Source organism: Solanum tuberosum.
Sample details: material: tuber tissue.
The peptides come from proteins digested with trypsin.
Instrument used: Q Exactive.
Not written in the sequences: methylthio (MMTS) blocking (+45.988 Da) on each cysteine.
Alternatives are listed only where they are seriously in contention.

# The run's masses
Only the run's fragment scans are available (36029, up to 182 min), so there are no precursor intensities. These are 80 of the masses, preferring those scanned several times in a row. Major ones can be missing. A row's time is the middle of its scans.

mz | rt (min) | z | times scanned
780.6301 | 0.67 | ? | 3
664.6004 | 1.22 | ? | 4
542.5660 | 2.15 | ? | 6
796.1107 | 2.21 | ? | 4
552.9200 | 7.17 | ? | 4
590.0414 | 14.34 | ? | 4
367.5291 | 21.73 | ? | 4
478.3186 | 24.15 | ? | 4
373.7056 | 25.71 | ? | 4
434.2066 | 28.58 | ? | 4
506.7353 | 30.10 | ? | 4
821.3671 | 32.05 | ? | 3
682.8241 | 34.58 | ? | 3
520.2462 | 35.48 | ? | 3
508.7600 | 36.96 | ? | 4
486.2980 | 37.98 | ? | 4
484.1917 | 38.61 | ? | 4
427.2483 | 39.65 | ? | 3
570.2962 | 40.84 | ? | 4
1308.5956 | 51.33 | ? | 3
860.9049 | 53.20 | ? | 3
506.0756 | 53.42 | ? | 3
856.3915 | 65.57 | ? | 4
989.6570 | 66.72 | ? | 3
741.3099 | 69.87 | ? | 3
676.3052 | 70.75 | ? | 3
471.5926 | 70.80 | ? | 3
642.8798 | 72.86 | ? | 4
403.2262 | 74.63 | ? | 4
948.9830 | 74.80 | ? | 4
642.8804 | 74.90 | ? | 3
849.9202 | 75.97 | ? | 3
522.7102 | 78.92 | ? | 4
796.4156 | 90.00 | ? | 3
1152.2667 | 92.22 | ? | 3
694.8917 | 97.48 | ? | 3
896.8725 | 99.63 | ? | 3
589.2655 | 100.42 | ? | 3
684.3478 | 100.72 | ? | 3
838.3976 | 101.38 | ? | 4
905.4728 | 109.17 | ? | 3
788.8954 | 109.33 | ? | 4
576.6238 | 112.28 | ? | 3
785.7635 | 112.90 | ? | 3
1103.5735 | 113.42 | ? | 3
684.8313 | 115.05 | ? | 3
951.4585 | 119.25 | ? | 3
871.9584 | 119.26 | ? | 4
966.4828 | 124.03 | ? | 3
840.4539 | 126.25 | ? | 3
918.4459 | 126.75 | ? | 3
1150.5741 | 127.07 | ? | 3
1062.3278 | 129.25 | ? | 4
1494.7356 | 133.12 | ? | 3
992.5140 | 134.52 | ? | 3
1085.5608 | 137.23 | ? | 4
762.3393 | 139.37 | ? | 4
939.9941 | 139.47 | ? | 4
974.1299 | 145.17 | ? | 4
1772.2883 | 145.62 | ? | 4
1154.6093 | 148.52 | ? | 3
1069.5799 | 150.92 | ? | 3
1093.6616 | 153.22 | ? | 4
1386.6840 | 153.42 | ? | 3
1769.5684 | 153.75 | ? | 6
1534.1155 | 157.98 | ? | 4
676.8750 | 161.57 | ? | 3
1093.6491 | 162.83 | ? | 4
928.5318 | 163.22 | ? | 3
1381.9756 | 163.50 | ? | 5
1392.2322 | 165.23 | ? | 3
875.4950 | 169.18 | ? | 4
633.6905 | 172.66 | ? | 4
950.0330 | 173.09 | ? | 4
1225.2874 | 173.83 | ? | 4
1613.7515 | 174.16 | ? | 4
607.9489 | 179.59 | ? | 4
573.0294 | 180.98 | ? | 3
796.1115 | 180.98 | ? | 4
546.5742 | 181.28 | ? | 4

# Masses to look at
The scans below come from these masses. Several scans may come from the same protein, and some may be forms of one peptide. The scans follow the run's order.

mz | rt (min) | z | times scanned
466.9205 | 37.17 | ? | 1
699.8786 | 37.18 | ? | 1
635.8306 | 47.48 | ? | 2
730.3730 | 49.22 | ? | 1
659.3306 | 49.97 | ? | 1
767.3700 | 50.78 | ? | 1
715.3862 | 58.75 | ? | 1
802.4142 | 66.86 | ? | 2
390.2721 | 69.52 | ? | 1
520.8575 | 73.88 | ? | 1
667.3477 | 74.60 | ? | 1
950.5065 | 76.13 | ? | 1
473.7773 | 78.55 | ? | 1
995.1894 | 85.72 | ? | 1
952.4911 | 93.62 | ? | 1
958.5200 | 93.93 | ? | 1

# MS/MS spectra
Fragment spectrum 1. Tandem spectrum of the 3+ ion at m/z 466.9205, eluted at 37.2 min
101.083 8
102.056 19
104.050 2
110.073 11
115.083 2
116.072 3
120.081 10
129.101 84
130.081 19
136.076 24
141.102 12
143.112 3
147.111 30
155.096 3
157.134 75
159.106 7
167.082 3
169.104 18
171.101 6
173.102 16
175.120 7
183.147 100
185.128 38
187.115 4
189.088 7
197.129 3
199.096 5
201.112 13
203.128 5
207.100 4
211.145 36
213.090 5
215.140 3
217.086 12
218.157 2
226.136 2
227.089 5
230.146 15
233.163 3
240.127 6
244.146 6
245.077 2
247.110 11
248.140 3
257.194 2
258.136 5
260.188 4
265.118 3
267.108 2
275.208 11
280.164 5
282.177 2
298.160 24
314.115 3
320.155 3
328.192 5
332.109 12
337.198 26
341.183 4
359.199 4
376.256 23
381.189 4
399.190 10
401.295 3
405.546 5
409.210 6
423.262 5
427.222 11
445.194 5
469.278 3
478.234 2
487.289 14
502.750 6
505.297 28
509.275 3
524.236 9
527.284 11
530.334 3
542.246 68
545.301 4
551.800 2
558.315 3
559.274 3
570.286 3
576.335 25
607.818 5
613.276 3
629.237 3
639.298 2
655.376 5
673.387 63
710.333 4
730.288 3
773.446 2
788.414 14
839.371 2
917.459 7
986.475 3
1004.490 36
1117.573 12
Peptide: LAPLSEDPAETKK
Estimated probability: 0.99
Ion assignments: 129.101 is y1-H2O; 157.134 is a2; 542.246 is internal PLSED; 673.387 is y6; 185.128 is b2; 1004.490 is y9; 147.111 is y1; 505.297 is y4; 337.198 is y6 2+; 576.335 is y5; 376.256 is y3; 102.056 is imm. E; 487.289 is y4-H2O; 788.414 is y7; 332.109 is internal SED; 1117.573 is y10; 275.208 is y2; 527.284 is internal PAETK; 427.222 is internal PLSE; 399.190 is internal PAET; 917.459 is y8; 244.146 is y4-H2O 2+; 502.750 is y9 2+; 445.194 is internal LSED; 607.818 is y11 2+; 405.546 is y11 3+; 655.376 is y6-H2O; 328.192 is y6-H2O 2+; 986.475 is y9-H2O; 639.298 is internal PLSEDP

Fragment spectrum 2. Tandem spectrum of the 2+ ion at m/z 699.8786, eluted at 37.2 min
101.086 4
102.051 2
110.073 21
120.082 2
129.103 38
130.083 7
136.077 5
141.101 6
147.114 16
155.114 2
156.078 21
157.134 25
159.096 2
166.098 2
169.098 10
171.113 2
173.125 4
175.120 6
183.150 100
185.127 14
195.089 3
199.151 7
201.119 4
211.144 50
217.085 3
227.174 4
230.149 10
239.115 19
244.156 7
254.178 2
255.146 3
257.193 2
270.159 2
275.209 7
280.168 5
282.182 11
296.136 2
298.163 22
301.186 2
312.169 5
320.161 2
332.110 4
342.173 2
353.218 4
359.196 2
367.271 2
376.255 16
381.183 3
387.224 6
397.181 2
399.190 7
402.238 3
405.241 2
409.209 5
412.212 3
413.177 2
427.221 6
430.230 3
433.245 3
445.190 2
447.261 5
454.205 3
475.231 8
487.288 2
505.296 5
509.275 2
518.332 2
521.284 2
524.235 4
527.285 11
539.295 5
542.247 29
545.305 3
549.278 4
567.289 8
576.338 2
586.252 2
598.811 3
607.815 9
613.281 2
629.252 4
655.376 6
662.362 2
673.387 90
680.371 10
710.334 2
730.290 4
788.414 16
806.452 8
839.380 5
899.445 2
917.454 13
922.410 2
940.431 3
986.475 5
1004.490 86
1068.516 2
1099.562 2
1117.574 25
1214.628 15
Same neutral mass as scan 1, at another charge and at about the same time. The peaks in common include that scan's y4, y5, y6, y7, y8, y9, y10 and y11 2+.
Peptide: LAPLSEDPAETKK
Estimated probability: 0.99
Ion assignments: 673.387 is y6; 1004.490 is y9; 129.103 is y1-H2O; 542.247 is internal PLSED; 1117.574 is y10; 157.134 is a2; 376.255 is y3; 147.114 is y1; 788.414 is y7; 1214.628 is y11; 185.127 is b2; 917.454 is y8; 282.182 is b3; 527.285 is internal PAETK; 607.815 is y11 2+; 275.209 is y2; 399.190 is internal PAET; 427.221 is internal PLSE; 655.376 is y6-H2O; 986.475 is y9-H2O; 505.296 is y4; 332.110 is internal SED; 430.230 is internal AETK; 598.811 is y11-H2O 2+; 899.445 is y8-H2O; 576.338 is y5; 1099.562 is y10-H2O; 445.190 is internal LSED; 487.288 is y4-H2O

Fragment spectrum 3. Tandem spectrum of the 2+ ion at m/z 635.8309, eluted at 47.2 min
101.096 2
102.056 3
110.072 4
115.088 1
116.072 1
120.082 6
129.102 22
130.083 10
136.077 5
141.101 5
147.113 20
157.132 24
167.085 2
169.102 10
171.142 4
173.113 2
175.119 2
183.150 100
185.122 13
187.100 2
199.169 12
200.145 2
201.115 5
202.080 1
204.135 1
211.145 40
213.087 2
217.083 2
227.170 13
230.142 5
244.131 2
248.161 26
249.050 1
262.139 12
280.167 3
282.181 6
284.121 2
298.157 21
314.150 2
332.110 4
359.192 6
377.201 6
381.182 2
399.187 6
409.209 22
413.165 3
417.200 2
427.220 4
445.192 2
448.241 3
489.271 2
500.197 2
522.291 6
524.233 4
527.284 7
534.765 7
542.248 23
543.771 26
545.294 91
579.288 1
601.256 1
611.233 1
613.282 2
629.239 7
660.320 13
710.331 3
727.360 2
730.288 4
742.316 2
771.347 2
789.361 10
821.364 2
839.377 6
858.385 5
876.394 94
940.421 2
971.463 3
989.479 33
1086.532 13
Against scan 1, this peptide measures about 128.09 Da lighter. The peaks in common include scan 1's y1. Shifted by that mass: that scan's y3 to 248.161 (y2 here), y4 to 377.201 (y3 here), y5 to 448.241 (y4 here), y6 to 545.294 (y5 here), y7 to 660.320 (y6 here).
Peptide: LAPLSEDPAETK
Estimated probability: 0.99
Ion assignments: 183.150 is internal PL-CO; 876.394 is y8; 545.294 is y5; 211.145 is internal PL; 989.479 is y9; 248.161 is y2; 543.771 is y10 2+; 157.132 is a2; 542.248 is internal PLSED; 129.102 is y1-H2O; 147.113 is y1; 1086.532 is y10; 660.320 is y6; 789.361 is y7; 527.284 is y5-H2O; 534.765 is y10-H2O 2+; 282.181 is b3; 359.192 is y3-H2O; 399.187 is internal PAET; 377.201 is y3; 858.385 is y8-H2O; 427.220 is internal PLSE; 332.110 is internal SED; 102.056 is imm. E; 971.463 is y9-H2O; 413.165 is internal EDPA; 448.241 is y4; 771.347 is y7-H2O; 213.087 is internal DP; 217.083 is internal SE; 445.192 is internal LSED; 579.288 is y11 2+

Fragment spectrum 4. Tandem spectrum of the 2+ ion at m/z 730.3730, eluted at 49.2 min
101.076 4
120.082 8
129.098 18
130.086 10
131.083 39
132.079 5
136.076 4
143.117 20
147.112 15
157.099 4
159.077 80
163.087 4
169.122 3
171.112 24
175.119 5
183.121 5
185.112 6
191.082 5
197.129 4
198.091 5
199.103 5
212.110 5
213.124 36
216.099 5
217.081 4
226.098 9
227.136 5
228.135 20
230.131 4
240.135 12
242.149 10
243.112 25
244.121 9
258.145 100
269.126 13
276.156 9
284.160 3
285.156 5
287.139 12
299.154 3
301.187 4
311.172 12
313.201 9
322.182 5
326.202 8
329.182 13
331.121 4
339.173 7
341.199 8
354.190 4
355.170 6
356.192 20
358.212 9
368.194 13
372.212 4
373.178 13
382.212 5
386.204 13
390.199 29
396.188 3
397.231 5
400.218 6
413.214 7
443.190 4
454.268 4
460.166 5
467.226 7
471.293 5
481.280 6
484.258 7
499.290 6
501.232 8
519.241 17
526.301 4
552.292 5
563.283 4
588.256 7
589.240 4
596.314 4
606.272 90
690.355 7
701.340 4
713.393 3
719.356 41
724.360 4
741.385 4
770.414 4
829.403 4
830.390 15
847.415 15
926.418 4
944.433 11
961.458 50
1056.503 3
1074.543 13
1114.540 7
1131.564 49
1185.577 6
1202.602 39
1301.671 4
Peptide: SAVAGLNQISENEK
Estimated probability: 0.99
Ion assignments: 258.145 is b3; 606.272 is y5; 159.077 is b2; 961.458 is y8; 1131.564 is y10; 719.356 is y6; 131.083 is a2; 1202.602 is y11; 390.199 is y3; 171.112 is internal AV; 143.117 is internal AV-CO; 356.192 is internal LNQ; 228.135 is internal LN; 519.241 is y4; 847.415 is y7; 147.112 is y1; 830.390 is y7-NH3; 329.182 is b4; 1074.543 is y9; 368.194 is b5-H2O; 386.204 is b5; 311.172 is b4-H2O; 240.135 is b3-H2O; 944.433 is y8-NH3; 242.149 is internal QI; 130.086 is y1-NH3; 358.212 is a5; 276.156 is y2; 501.232 is y4-H2O; 413.214 is internal GLNQ; 1114.540 is y10-NH3; 1185.577 is y11-NH3; 481.280 is b6-H2O; 499.290 is b6; 460.166 is internal SENE; 285.156 is internal GLN; 471.293 is a6; 301.187 is a4; 829.403 is y7-H2O; 701.340 is y6-H2O; 741.385 is b8; 1301.671 is y12; 724.360 is b8-NH3; 217.081 is internal SE; 713.393 is a8

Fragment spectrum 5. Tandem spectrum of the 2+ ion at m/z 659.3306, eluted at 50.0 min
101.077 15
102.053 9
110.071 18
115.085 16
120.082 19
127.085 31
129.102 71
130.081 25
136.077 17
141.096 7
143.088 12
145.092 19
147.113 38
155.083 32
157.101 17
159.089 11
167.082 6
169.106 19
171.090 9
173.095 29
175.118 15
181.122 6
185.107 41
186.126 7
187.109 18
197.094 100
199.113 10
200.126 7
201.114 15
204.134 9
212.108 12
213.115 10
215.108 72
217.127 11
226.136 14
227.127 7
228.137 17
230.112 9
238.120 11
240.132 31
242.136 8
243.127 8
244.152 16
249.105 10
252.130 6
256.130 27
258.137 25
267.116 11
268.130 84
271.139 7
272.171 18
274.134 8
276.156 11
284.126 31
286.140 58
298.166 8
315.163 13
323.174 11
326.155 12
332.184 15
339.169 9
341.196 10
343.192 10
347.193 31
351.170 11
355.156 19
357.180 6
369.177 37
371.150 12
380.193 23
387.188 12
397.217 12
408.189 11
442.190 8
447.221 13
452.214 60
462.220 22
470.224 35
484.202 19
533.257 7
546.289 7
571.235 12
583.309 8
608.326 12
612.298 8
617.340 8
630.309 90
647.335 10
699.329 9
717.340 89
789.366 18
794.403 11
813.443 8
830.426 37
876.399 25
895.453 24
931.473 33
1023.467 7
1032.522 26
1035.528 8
Peptide: (ac)-ATATTLSPADAEK
Estimated probability: 0.99
Ion assignments: 197.094 is b2-H2O; 630.309 is y6; 717.340 is y7; 268.130 is b3-H2O; 129.102 is y1-H2O; 286.140 is b3; 147.113 is y1; 369.177 is b4-H2O; 830.426 is y8; 470.224 is b5-H2O; 931.473 is y9; 347.193 is y3; 284.126 is internal PAD; 256.130 is internal SPA; 1032.522 is y10; 462.220 is y4; 484.202 is internal PADAE; 187.109 is a2; 387.188 is b4; 276.156 is y2; 238.120 is internal SPA-H2O; 102.053 is imm. E; 699.329 is y7-H2O; 583.309 is b6-H2O; 612.298 is y6-H2O; 533.257 is y5

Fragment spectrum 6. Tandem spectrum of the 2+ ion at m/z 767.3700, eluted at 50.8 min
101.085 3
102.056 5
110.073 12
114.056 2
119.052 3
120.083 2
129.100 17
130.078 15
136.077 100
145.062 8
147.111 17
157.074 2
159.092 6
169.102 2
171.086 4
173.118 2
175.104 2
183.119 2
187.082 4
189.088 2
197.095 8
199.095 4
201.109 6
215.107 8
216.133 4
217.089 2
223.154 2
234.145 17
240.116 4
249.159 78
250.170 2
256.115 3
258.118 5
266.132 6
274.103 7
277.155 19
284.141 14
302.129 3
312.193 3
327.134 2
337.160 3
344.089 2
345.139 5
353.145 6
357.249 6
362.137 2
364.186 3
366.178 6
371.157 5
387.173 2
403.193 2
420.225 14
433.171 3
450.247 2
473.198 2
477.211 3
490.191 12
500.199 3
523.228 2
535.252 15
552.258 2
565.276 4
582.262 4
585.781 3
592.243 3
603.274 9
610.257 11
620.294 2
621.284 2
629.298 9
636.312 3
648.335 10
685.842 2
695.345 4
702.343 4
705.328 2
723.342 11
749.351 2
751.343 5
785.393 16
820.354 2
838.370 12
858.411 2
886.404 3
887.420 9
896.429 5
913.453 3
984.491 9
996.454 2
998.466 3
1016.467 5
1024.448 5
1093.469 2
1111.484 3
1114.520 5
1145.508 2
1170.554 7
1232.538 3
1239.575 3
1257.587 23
Peptide: YLSGEAQHIDWSK
Estimated probability: 0.98
Ion assignments: 136.077 is imm. Y; 249.159 is a2; 1257.587 is y11; 277.155 is b2; 234.145 is y2; 147.111 is y1; 785.393 is y6; 535.252 is y4; 420.225 is y3; 110.073 is imm. H; 648.335 is y5; 984.491 is y8; 603.274 is b6-H2O; 629.298 is y11 2+; 145.062 is internal SG; 274.103 is internal SGE; 1170.554 is y10; 366.178 is internal HID; 159.092 is imm. W; 1114.520 is b10; 345.139 is internal SGEA; 896.429 is y7-NH3; 102.056 is imm. E; 216.133 is y2-H2O; 913.453 is y7; 1239.575 is y11-H2O; 364.186 is b3; 337.160 is internal AQH; 585.781 is y10 2+; 886.404 is b8; 685.842 is y12 2+; 621.284 is b6; 620.294 is y11-H2O 2+; 858.411 is a8; 749.351 is b7; 552.258 is internal HIDW; 403.193 is b4-H2O; 450.247 is internal AQHI

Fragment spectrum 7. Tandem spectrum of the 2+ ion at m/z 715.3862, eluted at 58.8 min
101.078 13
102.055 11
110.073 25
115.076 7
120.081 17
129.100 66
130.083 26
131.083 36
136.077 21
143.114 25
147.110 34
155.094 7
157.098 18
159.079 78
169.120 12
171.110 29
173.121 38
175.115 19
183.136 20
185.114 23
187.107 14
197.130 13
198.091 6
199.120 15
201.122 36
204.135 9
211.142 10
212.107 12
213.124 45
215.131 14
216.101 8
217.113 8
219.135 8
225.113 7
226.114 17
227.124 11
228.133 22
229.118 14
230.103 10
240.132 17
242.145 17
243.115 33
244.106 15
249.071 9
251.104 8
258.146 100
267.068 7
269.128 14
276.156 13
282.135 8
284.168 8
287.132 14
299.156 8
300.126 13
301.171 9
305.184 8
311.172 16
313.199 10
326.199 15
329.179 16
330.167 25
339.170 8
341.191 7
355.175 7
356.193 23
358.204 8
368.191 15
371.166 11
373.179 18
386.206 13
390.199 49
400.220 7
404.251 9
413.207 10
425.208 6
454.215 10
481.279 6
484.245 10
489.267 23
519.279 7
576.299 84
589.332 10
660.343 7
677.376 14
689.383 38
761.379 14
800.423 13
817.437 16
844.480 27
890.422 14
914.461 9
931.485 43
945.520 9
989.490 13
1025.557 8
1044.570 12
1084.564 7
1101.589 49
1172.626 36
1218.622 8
Peptide: SAVAGLNQISVNEK
Estimated probability: 0.99
Ion assignments: 258.146 is b3; 576.299 is y5; 159.079 is b2; 1101.589 is y10; 390.199 is y3; 931.485 is y8; 689.383 is y6; 131.083 is a2; 201.122 is internal IS; 1172.626 is y11; 147.110 is y1; 489.267 is y4; 356.193 is internal LNQ; 228.133 is internal LN; 240.132 is b3-H2O; 817.437 is y7; 329.179 is b4; 311.172 is b4-H2O; 368.191 is b5-H2O; 187.107 is internal SV; 276.156 is y2; 386.206 is b5; 800.423 is y7-NH3; 1044.570 is y9; 102.055 is imm. E; 914.461 is y8-NH3; 400.220 is y7-H2O 2+; 1084.564 is y10-NH3; 481.279 is b6-H2O

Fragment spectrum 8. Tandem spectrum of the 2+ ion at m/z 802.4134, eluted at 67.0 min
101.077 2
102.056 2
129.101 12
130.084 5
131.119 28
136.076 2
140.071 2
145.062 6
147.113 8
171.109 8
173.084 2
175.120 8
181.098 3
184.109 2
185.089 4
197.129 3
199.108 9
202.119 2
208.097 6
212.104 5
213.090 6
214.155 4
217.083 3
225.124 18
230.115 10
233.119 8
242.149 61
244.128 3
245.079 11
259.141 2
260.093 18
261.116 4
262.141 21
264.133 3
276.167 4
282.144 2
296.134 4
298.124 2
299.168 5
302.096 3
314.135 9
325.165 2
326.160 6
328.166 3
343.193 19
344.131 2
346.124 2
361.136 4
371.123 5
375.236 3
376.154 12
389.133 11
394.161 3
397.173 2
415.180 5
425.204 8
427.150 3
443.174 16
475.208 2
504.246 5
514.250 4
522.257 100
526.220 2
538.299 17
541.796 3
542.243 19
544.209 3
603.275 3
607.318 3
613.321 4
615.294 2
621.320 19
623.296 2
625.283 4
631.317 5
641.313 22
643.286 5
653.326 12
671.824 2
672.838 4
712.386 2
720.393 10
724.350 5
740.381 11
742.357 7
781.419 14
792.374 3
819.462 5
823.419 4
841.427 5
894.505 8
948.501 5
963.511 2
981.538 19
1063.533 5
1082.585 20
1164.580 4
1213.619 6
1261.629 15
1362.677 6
Peptide: IQTPTDEVVVPYDK
Estimated probability: 0.99
Ion assignments: 522.257 is y4; 242.149 is b2; 641.313 is internal PTDEVV; 262.141 is y2; 1082.585 is b10; 542.243 is internal PTDEV; 343.193 is b3; 621.320 is y5; 225.124 is b2-NH3; 443.174 is internal PTDE; 1261.629 is y11; 129.101 is y1-H2O; 720.393 is y6; 230.115 is internal QT; 314.135 is internal PTD; 199.108 is internal TP; 425.204 is y3; 147.113 is y1; 1362.677 is y12; 1063.533 is y9; 631.317 is y11 2+; 948.501 is y8; 819.462 is y7; 212.104 is internal QT-H2O; 415.180 is internal TPTD; 130.084 is y1-NH3; 504.246 is y4-H2O; 1164.580 is y10; 672.838 is y12-H2O 2+; 214.155 is a2; 217.083 is internal TD; 197.129 is internal VP; 244.128 is y2-H2O; 181.098 is internal TP-H2O; 102.056 is imm. E; 136.076 is imm. Y; 202.119 is internal QT-CO; 346.124 is internal TDE

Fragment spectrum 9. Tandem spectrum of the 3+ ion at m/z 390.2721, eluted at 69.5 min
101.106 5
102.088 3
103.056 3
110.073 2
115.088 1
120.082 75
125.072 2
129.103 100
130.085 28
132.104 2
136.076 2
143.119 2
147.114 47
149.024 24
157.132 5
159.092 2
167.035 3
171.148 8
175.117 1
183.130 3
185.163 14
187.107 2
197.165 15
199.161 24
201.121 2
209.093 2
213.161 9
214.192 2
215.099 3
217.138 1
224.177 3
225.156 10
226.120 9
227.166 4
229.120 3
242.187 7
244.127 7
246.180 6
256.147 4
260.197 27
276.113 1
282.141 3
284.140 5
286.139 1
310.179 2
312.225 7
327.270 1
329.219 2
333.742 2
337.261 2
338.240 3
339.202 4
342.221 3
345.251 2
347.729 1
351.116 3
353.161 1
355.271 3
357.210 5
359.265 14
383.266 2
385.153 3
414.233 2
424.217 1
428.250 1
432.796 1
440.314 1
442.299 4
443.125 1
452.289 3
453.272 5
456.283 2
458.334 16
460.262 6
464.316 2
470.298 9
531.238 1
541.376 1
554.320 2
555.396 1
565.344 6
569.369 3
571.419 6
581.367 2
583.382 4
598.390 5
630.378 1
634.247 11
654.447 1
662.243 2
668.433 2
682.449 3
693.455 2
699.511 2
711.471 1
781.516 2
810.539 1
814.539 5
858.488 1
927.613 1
Peptide: KLLDKLVVLK
Estimated probability: 0.99
Ion assignments: 129.103 is y1-H2O; 147.114 is y1; 130.085 is y1-NH3; 260.197 is y2; 458.334 is y4; 359.265 is y3; 225.156 is b2-NH3; 470.298 is b4; 242.187 is b2; 571.419 is y5; 453.272 is b4-NH3; 101.106 is a1; 814.539 is y7; 598.390 is b5; 442.299 is a4; 338.240 is b3-NH3; 224.177 is b2-H2O; 452.289 is b4-H2O; 355.271 is b3; 456.283 is internal DKLV; 581.367 is b5-NH3; 337.261 is b3-H2O; 214.192 is a2; 464.316 is y8 2+; 699.511 is y6; 810.539 is b7; 711.471 is b6; 327.270 is a3; 347.729 is b6-NH3 2+; 927.613 is y8
Likely also present: ALKDLGLDVVK, 3+, precursor 390.91. Ions: 246.180 is y2; 345.251 is y3; 428.250 is b4; 630.378 is y6; 858.488 is y8

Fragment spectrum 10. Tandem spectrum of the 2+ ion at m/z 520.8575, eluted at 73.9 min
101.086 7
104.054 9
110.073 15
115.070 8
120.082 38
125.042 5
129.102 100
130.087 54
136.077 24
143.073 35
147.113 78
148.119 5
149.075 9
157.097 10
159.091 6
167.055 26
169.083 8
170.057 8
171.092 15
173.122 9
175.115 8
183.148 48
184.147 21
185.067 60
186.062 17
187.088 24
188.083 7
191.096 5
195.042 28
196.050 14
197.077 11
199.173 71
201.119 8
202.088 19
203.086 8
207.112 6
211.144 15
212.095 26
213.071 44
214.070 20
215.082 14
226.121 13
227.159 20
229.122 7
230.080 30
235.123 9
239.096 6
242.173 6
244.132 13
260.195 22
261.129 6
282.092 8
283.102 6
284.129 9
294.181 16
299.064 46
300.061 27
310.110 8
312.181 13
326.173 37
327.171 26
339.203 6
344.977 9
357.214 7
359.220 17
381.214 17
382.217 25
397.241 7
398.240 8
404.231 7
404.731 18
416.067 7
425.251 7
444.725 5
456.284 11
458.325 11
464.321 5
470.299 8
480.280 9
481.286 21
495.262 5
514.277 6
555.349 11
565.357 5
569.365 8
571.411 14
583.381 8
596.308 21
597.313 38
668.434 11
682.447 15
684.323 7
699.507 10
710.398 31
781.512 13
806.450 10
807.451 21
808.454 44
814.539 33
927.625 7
Relative to scan 9, the neutral mass is about 128.09 Da lighter. Recurring here: scan 9's y1, y2, y4, y5, y6, y7, y8 and y8 2+. Moved by the same mass: scan 9's b5 to 470.299 (b4 here), b6 to 583.381 (b5 here), b7 to 682.447 (b6 here).
Peptide: LLDKLVVLK
Estimated probability: 0.99
Ion assignments: 129.102 is y1-H2O; 147.113 is y1; 130.087 is y1-NH3; 814.539 is y7; 260.195 is y2; 682.447 is b6; 571.411 is y5; 781.512 is b7; 458.325 is y4; 699.507 is y6; 583.381 is b5; 470.299 is b4; 927.625 is y8; 464.321 is y8 2+

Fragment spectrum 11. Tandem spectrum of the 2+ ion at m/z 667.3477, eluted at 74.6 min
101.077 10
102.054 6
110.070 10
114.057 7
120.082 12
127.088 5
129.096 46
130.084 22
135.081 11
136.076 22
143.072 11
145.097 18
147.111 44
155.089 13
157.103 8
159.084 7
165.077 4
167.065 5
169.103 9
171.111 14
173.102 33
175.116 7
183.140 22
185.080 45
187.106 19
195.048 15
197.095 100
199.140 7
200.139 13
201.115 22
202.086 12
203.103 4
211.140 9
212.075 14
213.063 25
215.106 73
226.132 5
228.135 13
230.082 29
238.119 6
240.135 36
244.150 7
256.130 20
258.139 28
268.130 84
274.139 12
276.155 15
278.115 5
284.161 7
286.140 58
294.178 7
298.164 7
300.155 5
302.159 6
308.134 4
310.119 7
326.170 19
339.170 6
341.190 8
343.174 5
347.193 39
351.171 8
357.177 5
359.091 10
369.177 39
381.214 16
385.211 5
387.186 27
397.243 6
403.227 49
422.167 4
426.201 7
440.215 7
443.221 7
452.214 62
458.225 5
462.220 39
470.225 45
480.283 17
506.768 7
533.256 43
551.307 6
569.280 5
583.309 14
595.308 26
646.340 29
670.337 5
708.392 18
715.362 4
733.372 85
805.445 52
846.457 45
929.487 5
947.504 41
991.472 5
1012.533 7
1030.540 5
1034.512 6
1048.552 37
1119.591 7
Peptide: (ac)-ATATTLSLADAEK
Estimated probability: 0.99
Ion assignments: 197.095 is b2-H2O; 733.372 is y7; 268.130 is b3-H2O; 286.140 is b3; 846.457 is y8; 470.225 is b5-H2O; 147.111 is y1; 533.256 is y5; 947.504 is y9; 369.177 is b4-H2O; 347.193 is y3; 462.220 is y4; 1048.552 is y10; 646.340 is y6; 387.186 is b4; 256.130 is internal TAT-H2O; 187.106 is a2; 276.155 is y2; 583.309 is b6-H2O; 274.139 is internal TAT; 114.057 is b1; 1119.591 is y11; 102.054 is imm. E; 300.155 is internal LAD; 929.487 is y9-H2O; 670.337 is b7-H2O; 1030.540 is y10-H2O; 203.103 is internal TT; 715.362 is y7-H2O

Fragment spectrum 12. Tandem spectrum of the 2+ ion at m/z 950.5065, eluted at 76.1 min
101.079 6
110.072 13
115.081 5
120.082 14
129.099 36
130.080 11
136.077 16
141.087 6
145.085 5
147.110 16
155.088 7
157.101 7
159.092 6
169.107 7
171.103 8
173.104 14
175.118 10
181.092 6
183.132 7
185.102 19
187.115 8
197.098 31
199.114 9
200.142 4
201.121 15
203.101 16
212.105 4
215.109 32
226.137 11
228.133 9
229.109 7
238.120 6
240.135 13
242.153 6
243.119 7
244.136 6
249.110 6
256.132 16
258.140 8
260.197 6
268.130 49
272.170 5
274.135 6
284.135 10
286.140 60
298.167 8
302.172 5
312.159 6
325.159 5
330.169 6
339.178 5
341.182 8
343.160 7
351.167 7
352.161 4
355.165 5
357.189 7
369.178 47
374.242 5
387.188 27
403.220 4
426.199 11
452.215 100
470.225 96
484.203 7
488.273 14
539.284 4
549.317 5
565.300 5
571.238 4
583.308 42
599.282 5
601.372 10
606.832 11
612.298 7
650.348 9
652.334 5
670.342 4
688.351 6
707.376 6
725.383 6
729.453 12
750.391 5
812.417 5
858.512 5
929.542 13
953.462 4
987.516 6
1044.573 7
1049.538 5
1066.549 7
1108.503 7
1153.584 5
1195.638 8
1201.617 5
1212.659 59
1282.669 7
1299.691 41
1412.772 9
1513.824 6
Against scan 5, this peptide measures about 582.35 Da heavier. Recurring here: that scan's b3, b4 and y1. Moved by the same mass: that scan's y2 to 858.512 (y7 here), y3 to 929.542 (y8 here), y4 to 1044.573 (y9 here), y6 to 1212.659 (y11 here), y7 to 1299.691 (y12 here).
Peptide: (ac)-ATATTLSPADAEKLNNLK
Estimated probability: 0.99
Ion assignments: 470.225 is b5-H2O; 286.140 is b3; 1212.659 is y11; 268.130 is b3-H2O; 369.178 is b4-H2O; 583.308 is b6-H2O; 1299.691 is y12; 387.188 is b4; 147.110 is y1; 256.132 is internal SPA; 203.101 is internal TT; 929.542 is y8; 729.453 is y6; 606.832 is y11 2+; 601.372 is y5; 1412.772 is y13; 650.348 is y12 2+; 228.133 is internal LN; 1195.638 is y11-NH3; 1282.669 is y12-NH3; 612.298 is internal PADAEK; 484.203 is internal PADAE; 1044.573 is y9; 1513.824 is y14; 688.351 is b7; 260.197 is y2; 238.120 is internal SPA-H2O; 374.242 is y3; 302.172 is internal TLS; 858.512 is y7; 670.342 is b7-H2O; 403.220 is internal TTLS; 953.462 is b10-H2O

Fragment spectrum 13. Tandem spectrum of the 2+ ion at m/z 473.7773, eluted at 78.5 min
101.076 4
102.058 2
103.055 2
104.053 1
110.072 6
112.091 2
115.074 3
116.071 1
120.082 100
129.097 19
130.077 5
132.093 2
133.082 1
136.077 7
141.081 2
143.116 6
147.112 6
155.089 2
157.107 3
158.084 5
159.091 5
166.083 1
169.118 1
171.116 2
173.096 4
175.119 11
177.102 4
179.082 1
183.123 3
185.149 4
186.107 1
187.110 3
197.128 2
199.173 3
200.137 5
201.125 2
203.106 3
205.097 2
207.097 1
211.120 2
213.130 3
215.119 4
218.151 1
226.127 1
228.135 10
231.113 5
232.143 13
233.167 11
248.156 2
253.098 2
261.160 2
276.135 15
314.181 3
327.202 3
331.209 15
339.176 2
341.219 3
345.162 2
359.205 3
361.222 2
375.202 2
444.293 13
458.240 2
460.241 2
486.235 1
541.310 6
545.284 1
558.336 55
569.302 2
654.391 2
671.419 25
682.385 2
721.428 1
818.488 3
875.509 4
Peptide: AGFINLVGR
Estimated probability: 0.99
Ion assignments: 120.082 is imm. F; 558.336 is y5; 671.419 is y6; 331.209 is y3; 276.135 is b3; 232.143 is y2; 444.293 is y4; 175.119 is y1; 233.167 is internal FI-CO; 228.135 is internal IN; 541.310 is y5-NH3; 200.137 is internal IN-CO; 875.509 is y8; 177.102 is internal GF-CO; 157.107 is y1-H2O; 818.488 is y7; 314.181 is y3-NH3; 327.202 is internal NLV; 341.219 is internal INL; 261.160 is internal FI; 205.097 is internal GF; 654.391 is y6-NH3; 375.202 is internal FIN; 486.235 is b5-NH3

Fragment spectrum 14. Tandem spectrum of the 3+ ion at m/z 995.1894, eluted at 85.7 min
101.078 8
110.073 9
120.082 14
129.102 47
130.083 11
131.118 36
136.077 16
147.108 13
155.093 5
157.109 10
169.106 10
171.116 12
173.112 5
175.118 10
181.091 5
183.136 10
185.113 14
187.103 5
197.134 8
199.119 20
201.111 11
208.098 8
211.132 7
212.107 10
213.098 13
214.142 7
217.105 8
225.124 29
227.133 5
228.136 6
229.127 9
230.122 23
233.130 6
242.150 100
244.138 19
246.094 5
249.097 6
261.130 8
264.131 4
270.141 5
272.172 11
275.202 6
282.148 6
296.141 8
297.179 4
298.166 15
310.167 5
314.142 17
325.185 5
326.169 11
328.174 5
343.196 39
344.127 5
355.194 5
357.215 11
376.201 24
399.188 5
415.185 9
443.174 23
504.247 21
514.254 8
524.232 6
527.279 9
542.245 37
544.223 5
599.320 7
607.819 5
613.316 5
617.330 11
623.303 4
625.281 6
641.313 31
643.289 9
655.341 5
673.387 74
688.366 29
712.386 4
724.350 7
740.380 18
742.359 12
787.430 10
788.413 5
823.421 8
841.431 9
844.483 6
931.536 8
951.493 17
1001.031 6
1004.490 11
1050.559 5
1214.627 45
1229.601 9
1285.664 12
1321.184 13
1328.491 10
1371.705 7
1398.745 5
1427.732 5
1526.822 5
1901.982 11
Compared with scan 8, the neutral mass is about 1379.73 Da heavier. The peaks in common include that scan's b2 and b3. Shifted by that mass, divided by the ion's charge: that scan's y1 to 1526.822 (y14 here), y4 to 1901.982 (y17 here), y11 2+ to 1321.184 (y24 2+ here).
Peptide: IQTPTDEVVVPYDKLAPLSEDPAETKK
Estimated probability: 0.99
Ion assignments: 242.150 is b2; 673.387 is y6; 129.102 is y1-H2O; 1214.627 is y11; 343.196 is b3; 542.245 is internal PTDEV; 641.313 is internal PTDEVV; 688.366 is internal PYDKLA; 225.124 is b2-NH3; 443.174 is internal PTDE; 504.247 is internal PYDK; 951.493 is y17 2+; 136.077 is imm. Y; 1321.184 is y24 2+; 1285.664 is y12; 326.169 is b3-NH3; 617.330 is internal PYDKL; 357.215 is internal DKL; 1901.982 is y17; 1004.490 is y9; 841.431 is b15-NH3 2+; 527.279 is internal PAETK; 415.185 is internal TPTD; 1371.705 is y25 2+; 1001.031 is y18 2+; 275.202 is y2; 399.188 is internal PAET; 607.819 is y11 2+; 1398.745 is y13; 788.413 is y7; 1050.559 is y19 2+; 325.185 is b3-H2O; 1526.822 is y14

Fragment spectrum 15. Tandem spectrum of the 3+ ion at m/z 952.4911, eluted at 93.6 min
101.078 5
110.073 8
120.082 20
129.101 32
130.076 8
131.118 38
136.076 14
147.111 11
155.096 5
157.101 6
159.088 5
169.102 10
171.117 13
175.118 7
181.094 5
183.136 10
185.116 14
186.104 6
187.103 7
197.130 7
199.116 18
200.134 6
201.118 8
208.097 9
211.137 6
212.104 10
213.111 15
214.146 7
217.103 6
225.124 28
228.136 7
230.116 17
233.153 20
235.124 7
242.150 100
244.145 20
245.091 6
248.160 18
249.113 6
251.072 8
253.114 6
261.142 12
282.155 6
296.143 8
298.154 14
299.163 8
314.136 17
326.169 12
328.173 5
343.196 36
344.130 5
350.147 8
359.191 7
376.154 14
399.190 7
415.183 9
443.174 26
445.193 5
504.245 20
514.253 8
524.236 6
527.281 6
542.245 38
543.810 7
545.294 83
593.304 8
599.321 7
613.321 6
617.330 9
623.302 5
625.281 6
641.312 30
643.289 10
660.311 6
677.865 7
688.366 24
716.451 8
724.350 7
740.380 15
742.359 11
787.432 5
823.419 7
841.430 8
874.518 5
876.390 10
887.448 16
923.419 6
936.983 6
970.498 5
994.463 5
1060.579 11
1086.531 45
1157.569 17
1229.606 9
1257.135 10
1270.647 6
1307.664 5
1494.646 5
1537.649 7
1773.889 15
Relative to scan 14, the neutral mass is about 128.09 Da lighter. Recurring here: scan 14's b2 and b3. Shifted by that mass: that scan's y2 to 147.111 (y1 here), y6 to 545.294 (y5 here), y7 to 660.311 (y6 here), y9 to 876.390 (y8 here), y11 to 1086.531 (y10 here).
Peptide: IQTPTDEVVVPYDKLAPLSEDPAETK
Estimated probability: 0.90
Ion assignments: 242.150 is b2; 545.294 is y5; 1086.531 is y10; 542.245 is internal PTDEV; 343.196 is b3; 129.101 is y1-H2O; 641.312 is internal PTDEVV; 225.124 is b2-NH3; 443.174 is internal PTDE; 688.366 is internal PYDKLA; 504.245 is internal PYDK; 248.160 is y2; 314.136 is internal PTD; 1157.569 is y11; 887.448 is y16 2+; 1773.889 is y16; 136.076 is imm. Y; 326.169 is b3-NH3; 147.111 is y1; 643.289 is y6-NH3; 1257.135 is y23 2+; 876.390 is y8; 617.330 is internal PYDKL; 415.183 is internal TPTD; 841.430 is b15-NH3 2+; 359.191 is y3-H2O; 399.190 is internal PAET; 936.983 is y17 2+; 1270.647 is y12; 660.311 is y6; 527.281 is y5-H2O; 1307.664 is y24 2+; 445.193 is internal TDEV

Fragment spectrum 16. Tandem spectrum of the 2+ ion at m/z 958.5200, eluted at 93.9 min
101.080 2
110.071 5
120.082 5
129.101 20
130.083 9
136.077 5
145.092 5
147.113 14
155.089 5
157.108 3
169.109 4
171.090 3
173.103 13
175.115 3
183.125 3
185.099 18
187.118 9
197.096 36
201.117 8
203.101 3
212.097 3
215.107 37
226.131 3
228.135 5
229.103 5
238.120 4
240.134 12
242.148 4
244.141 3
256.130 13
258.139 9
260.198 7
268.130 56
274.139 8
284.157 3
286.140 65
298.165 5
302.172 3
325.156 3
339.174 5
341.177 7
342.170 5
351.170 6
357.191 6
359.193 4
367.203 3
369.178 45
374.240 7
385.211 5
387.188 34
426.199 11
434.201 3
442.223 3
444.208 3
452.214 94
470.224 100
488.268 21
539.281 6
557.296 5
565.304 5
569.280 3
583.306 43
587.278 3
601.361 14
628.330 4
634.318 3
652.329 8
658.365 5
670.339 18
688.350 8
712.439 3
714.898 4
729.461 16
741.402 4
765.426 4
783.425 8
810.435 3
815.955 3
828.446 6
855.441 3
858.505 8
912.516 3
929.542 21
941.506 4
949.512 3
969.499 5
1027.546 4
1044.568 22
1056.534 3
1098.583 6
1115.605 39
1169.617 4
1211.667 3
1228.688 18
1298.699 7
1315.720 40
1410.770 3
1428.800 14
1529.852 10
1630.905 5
Against scan 11, this peptide measures about 582.34 Da heavier. Recurring here: scan 11's b3, b4 and y1. Shifted by that mass: that scan's y2 to 858.505 (y7 here), y3 to 929.542 (y8 here), y4 to 1044.568 (y9 here), y5 to 1115.605 (y10 here), y6 to 1228.688 (y11 here).
Peptide: (ac)-ATATTLSLADAEKLNNLK
Estimated probability: 0.99
Ion assignments: 470.224 is b5-H2O; 286.140 is b3; 268.130 is b3-H2O; 369.178 is b4-H2O; 583.306 is b6-H2O; 1315.720 is y12; 1115.605 is y10; 387.188 is b4; 1044.568 is y9; 929.542 is y8; 129.101 is y1-H2O; 670.339 is b7-H2O; 1228.688 is y11; 729.461 is y6; 601.361 is y5; 147.113 is y1; 1428.800 is y13; 256.130 is internal TAT-H2O; 1529.852 is y14; 783.425 is b8-H2O; 858.505 is y7; 688.350 is b7; 274.139 is internal TAT; 374.240 is y3; 1298.699 is y12-NH3; 260.198 is y2; 1098.583 is y10-NH3; 658.365 is y12 2+; 1630.905 is y15; 228.135 is internal LN; 765.426 is y14 2+; 359.193 is a4; 1027.546 is y9-NH3; 444.208 is internal DAEK; 912.516 is y8-NH3; 712.439 is y6-NH3; 815.955 is y15 2+; 1211.667 is y11-NH3; 302.172 is internal TLS; 949.512 is precursor-H2O 2+; 203.101 is internal TT

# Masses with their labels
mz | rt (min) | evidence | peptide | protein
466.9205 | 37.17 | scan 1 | LAPLSEDPAETKK | UTP--glucose-1-phosphate uridylyltransferase (P19595)
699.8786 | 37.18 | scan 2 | LAPLSEDPAETKK | UTP--glucose-1-phosphate uridylyltransferase (P19595)
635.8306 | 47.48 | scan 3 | LAPLSEDPAETK | UTP--glucose-1-phosphate uridylyltransferase (P19595)
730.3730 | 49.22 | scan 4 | SAVAGLNQISENEK | UTP--glucose-1-phosphate uridylyltransferase (P19595)
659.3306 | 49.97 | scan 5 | (ac)-ATATTLSPADAEK | UTP--glucose-1-phosphate uridylyltransferase (P19595)
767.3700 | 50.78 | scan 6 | YLSGEAQHIDWSK | UTP--glucose-1-phosphate uridylyltransferase (P19595)
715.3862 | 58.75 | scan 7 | SAVAGLNQISVNEK | a variant or close relative of UTP--glucose-1-phosphate uridylyltransferase (P19595)
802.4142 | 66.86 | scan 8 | IQTPTDEVVVPYDK | UTP--glucose-1-phosphate uridylyltransferase (P19595)
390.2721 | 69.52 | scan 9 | KLLDKLVVLK | UTP--glucose-1-phosphate uridylyltransferase (P19595)
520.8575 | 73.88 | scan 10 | LLDKLVVLK | UTP--glucose-1-phosphate uridylyltransferase (P19595)
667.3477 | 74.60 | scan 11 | (ac)-ATATTLSLADAEK | a variant or close relative of UTP--glucose-1-phosphate uridylyltransferase (P19595)
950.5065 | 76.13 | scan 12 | (ac)-ATATTLSPADAEKLNNLK | UTP--glucose-1-phosphate uridylyltransferase (P19595)
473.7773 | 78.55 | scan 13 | AGFINLVGR | a variant or close relative of UTP--glucose-1-phosphate uridylyltransferase (P19595)
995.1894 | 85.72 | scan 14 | IQTPTDEVVVPYDKLAPLSEDPAETKK | UTP--glucose-1-phosphate uridylyltransferase (P19595)
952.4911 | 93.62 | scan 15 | IQTPTDEVVVPYDKLAPLSEDPAETK | UTP--glucose-1-phosphate uridylyltransferase (P19595)
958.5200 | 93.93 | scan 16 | (ac)-ATATTLSLADAEKLNNLK | a variant or close relative of UTP--glucose-1-phosphate uridylyltransferase (P19595)

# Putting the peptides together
- Scans 1, 2, 3, 4, 5, 6, 7, 8, 9, 10, 11, 12, 13, 14, 15 and 16: 15 peptides of UTP--glucose-1-phosphate uridylyltransferase (P19595) or of its close relatives.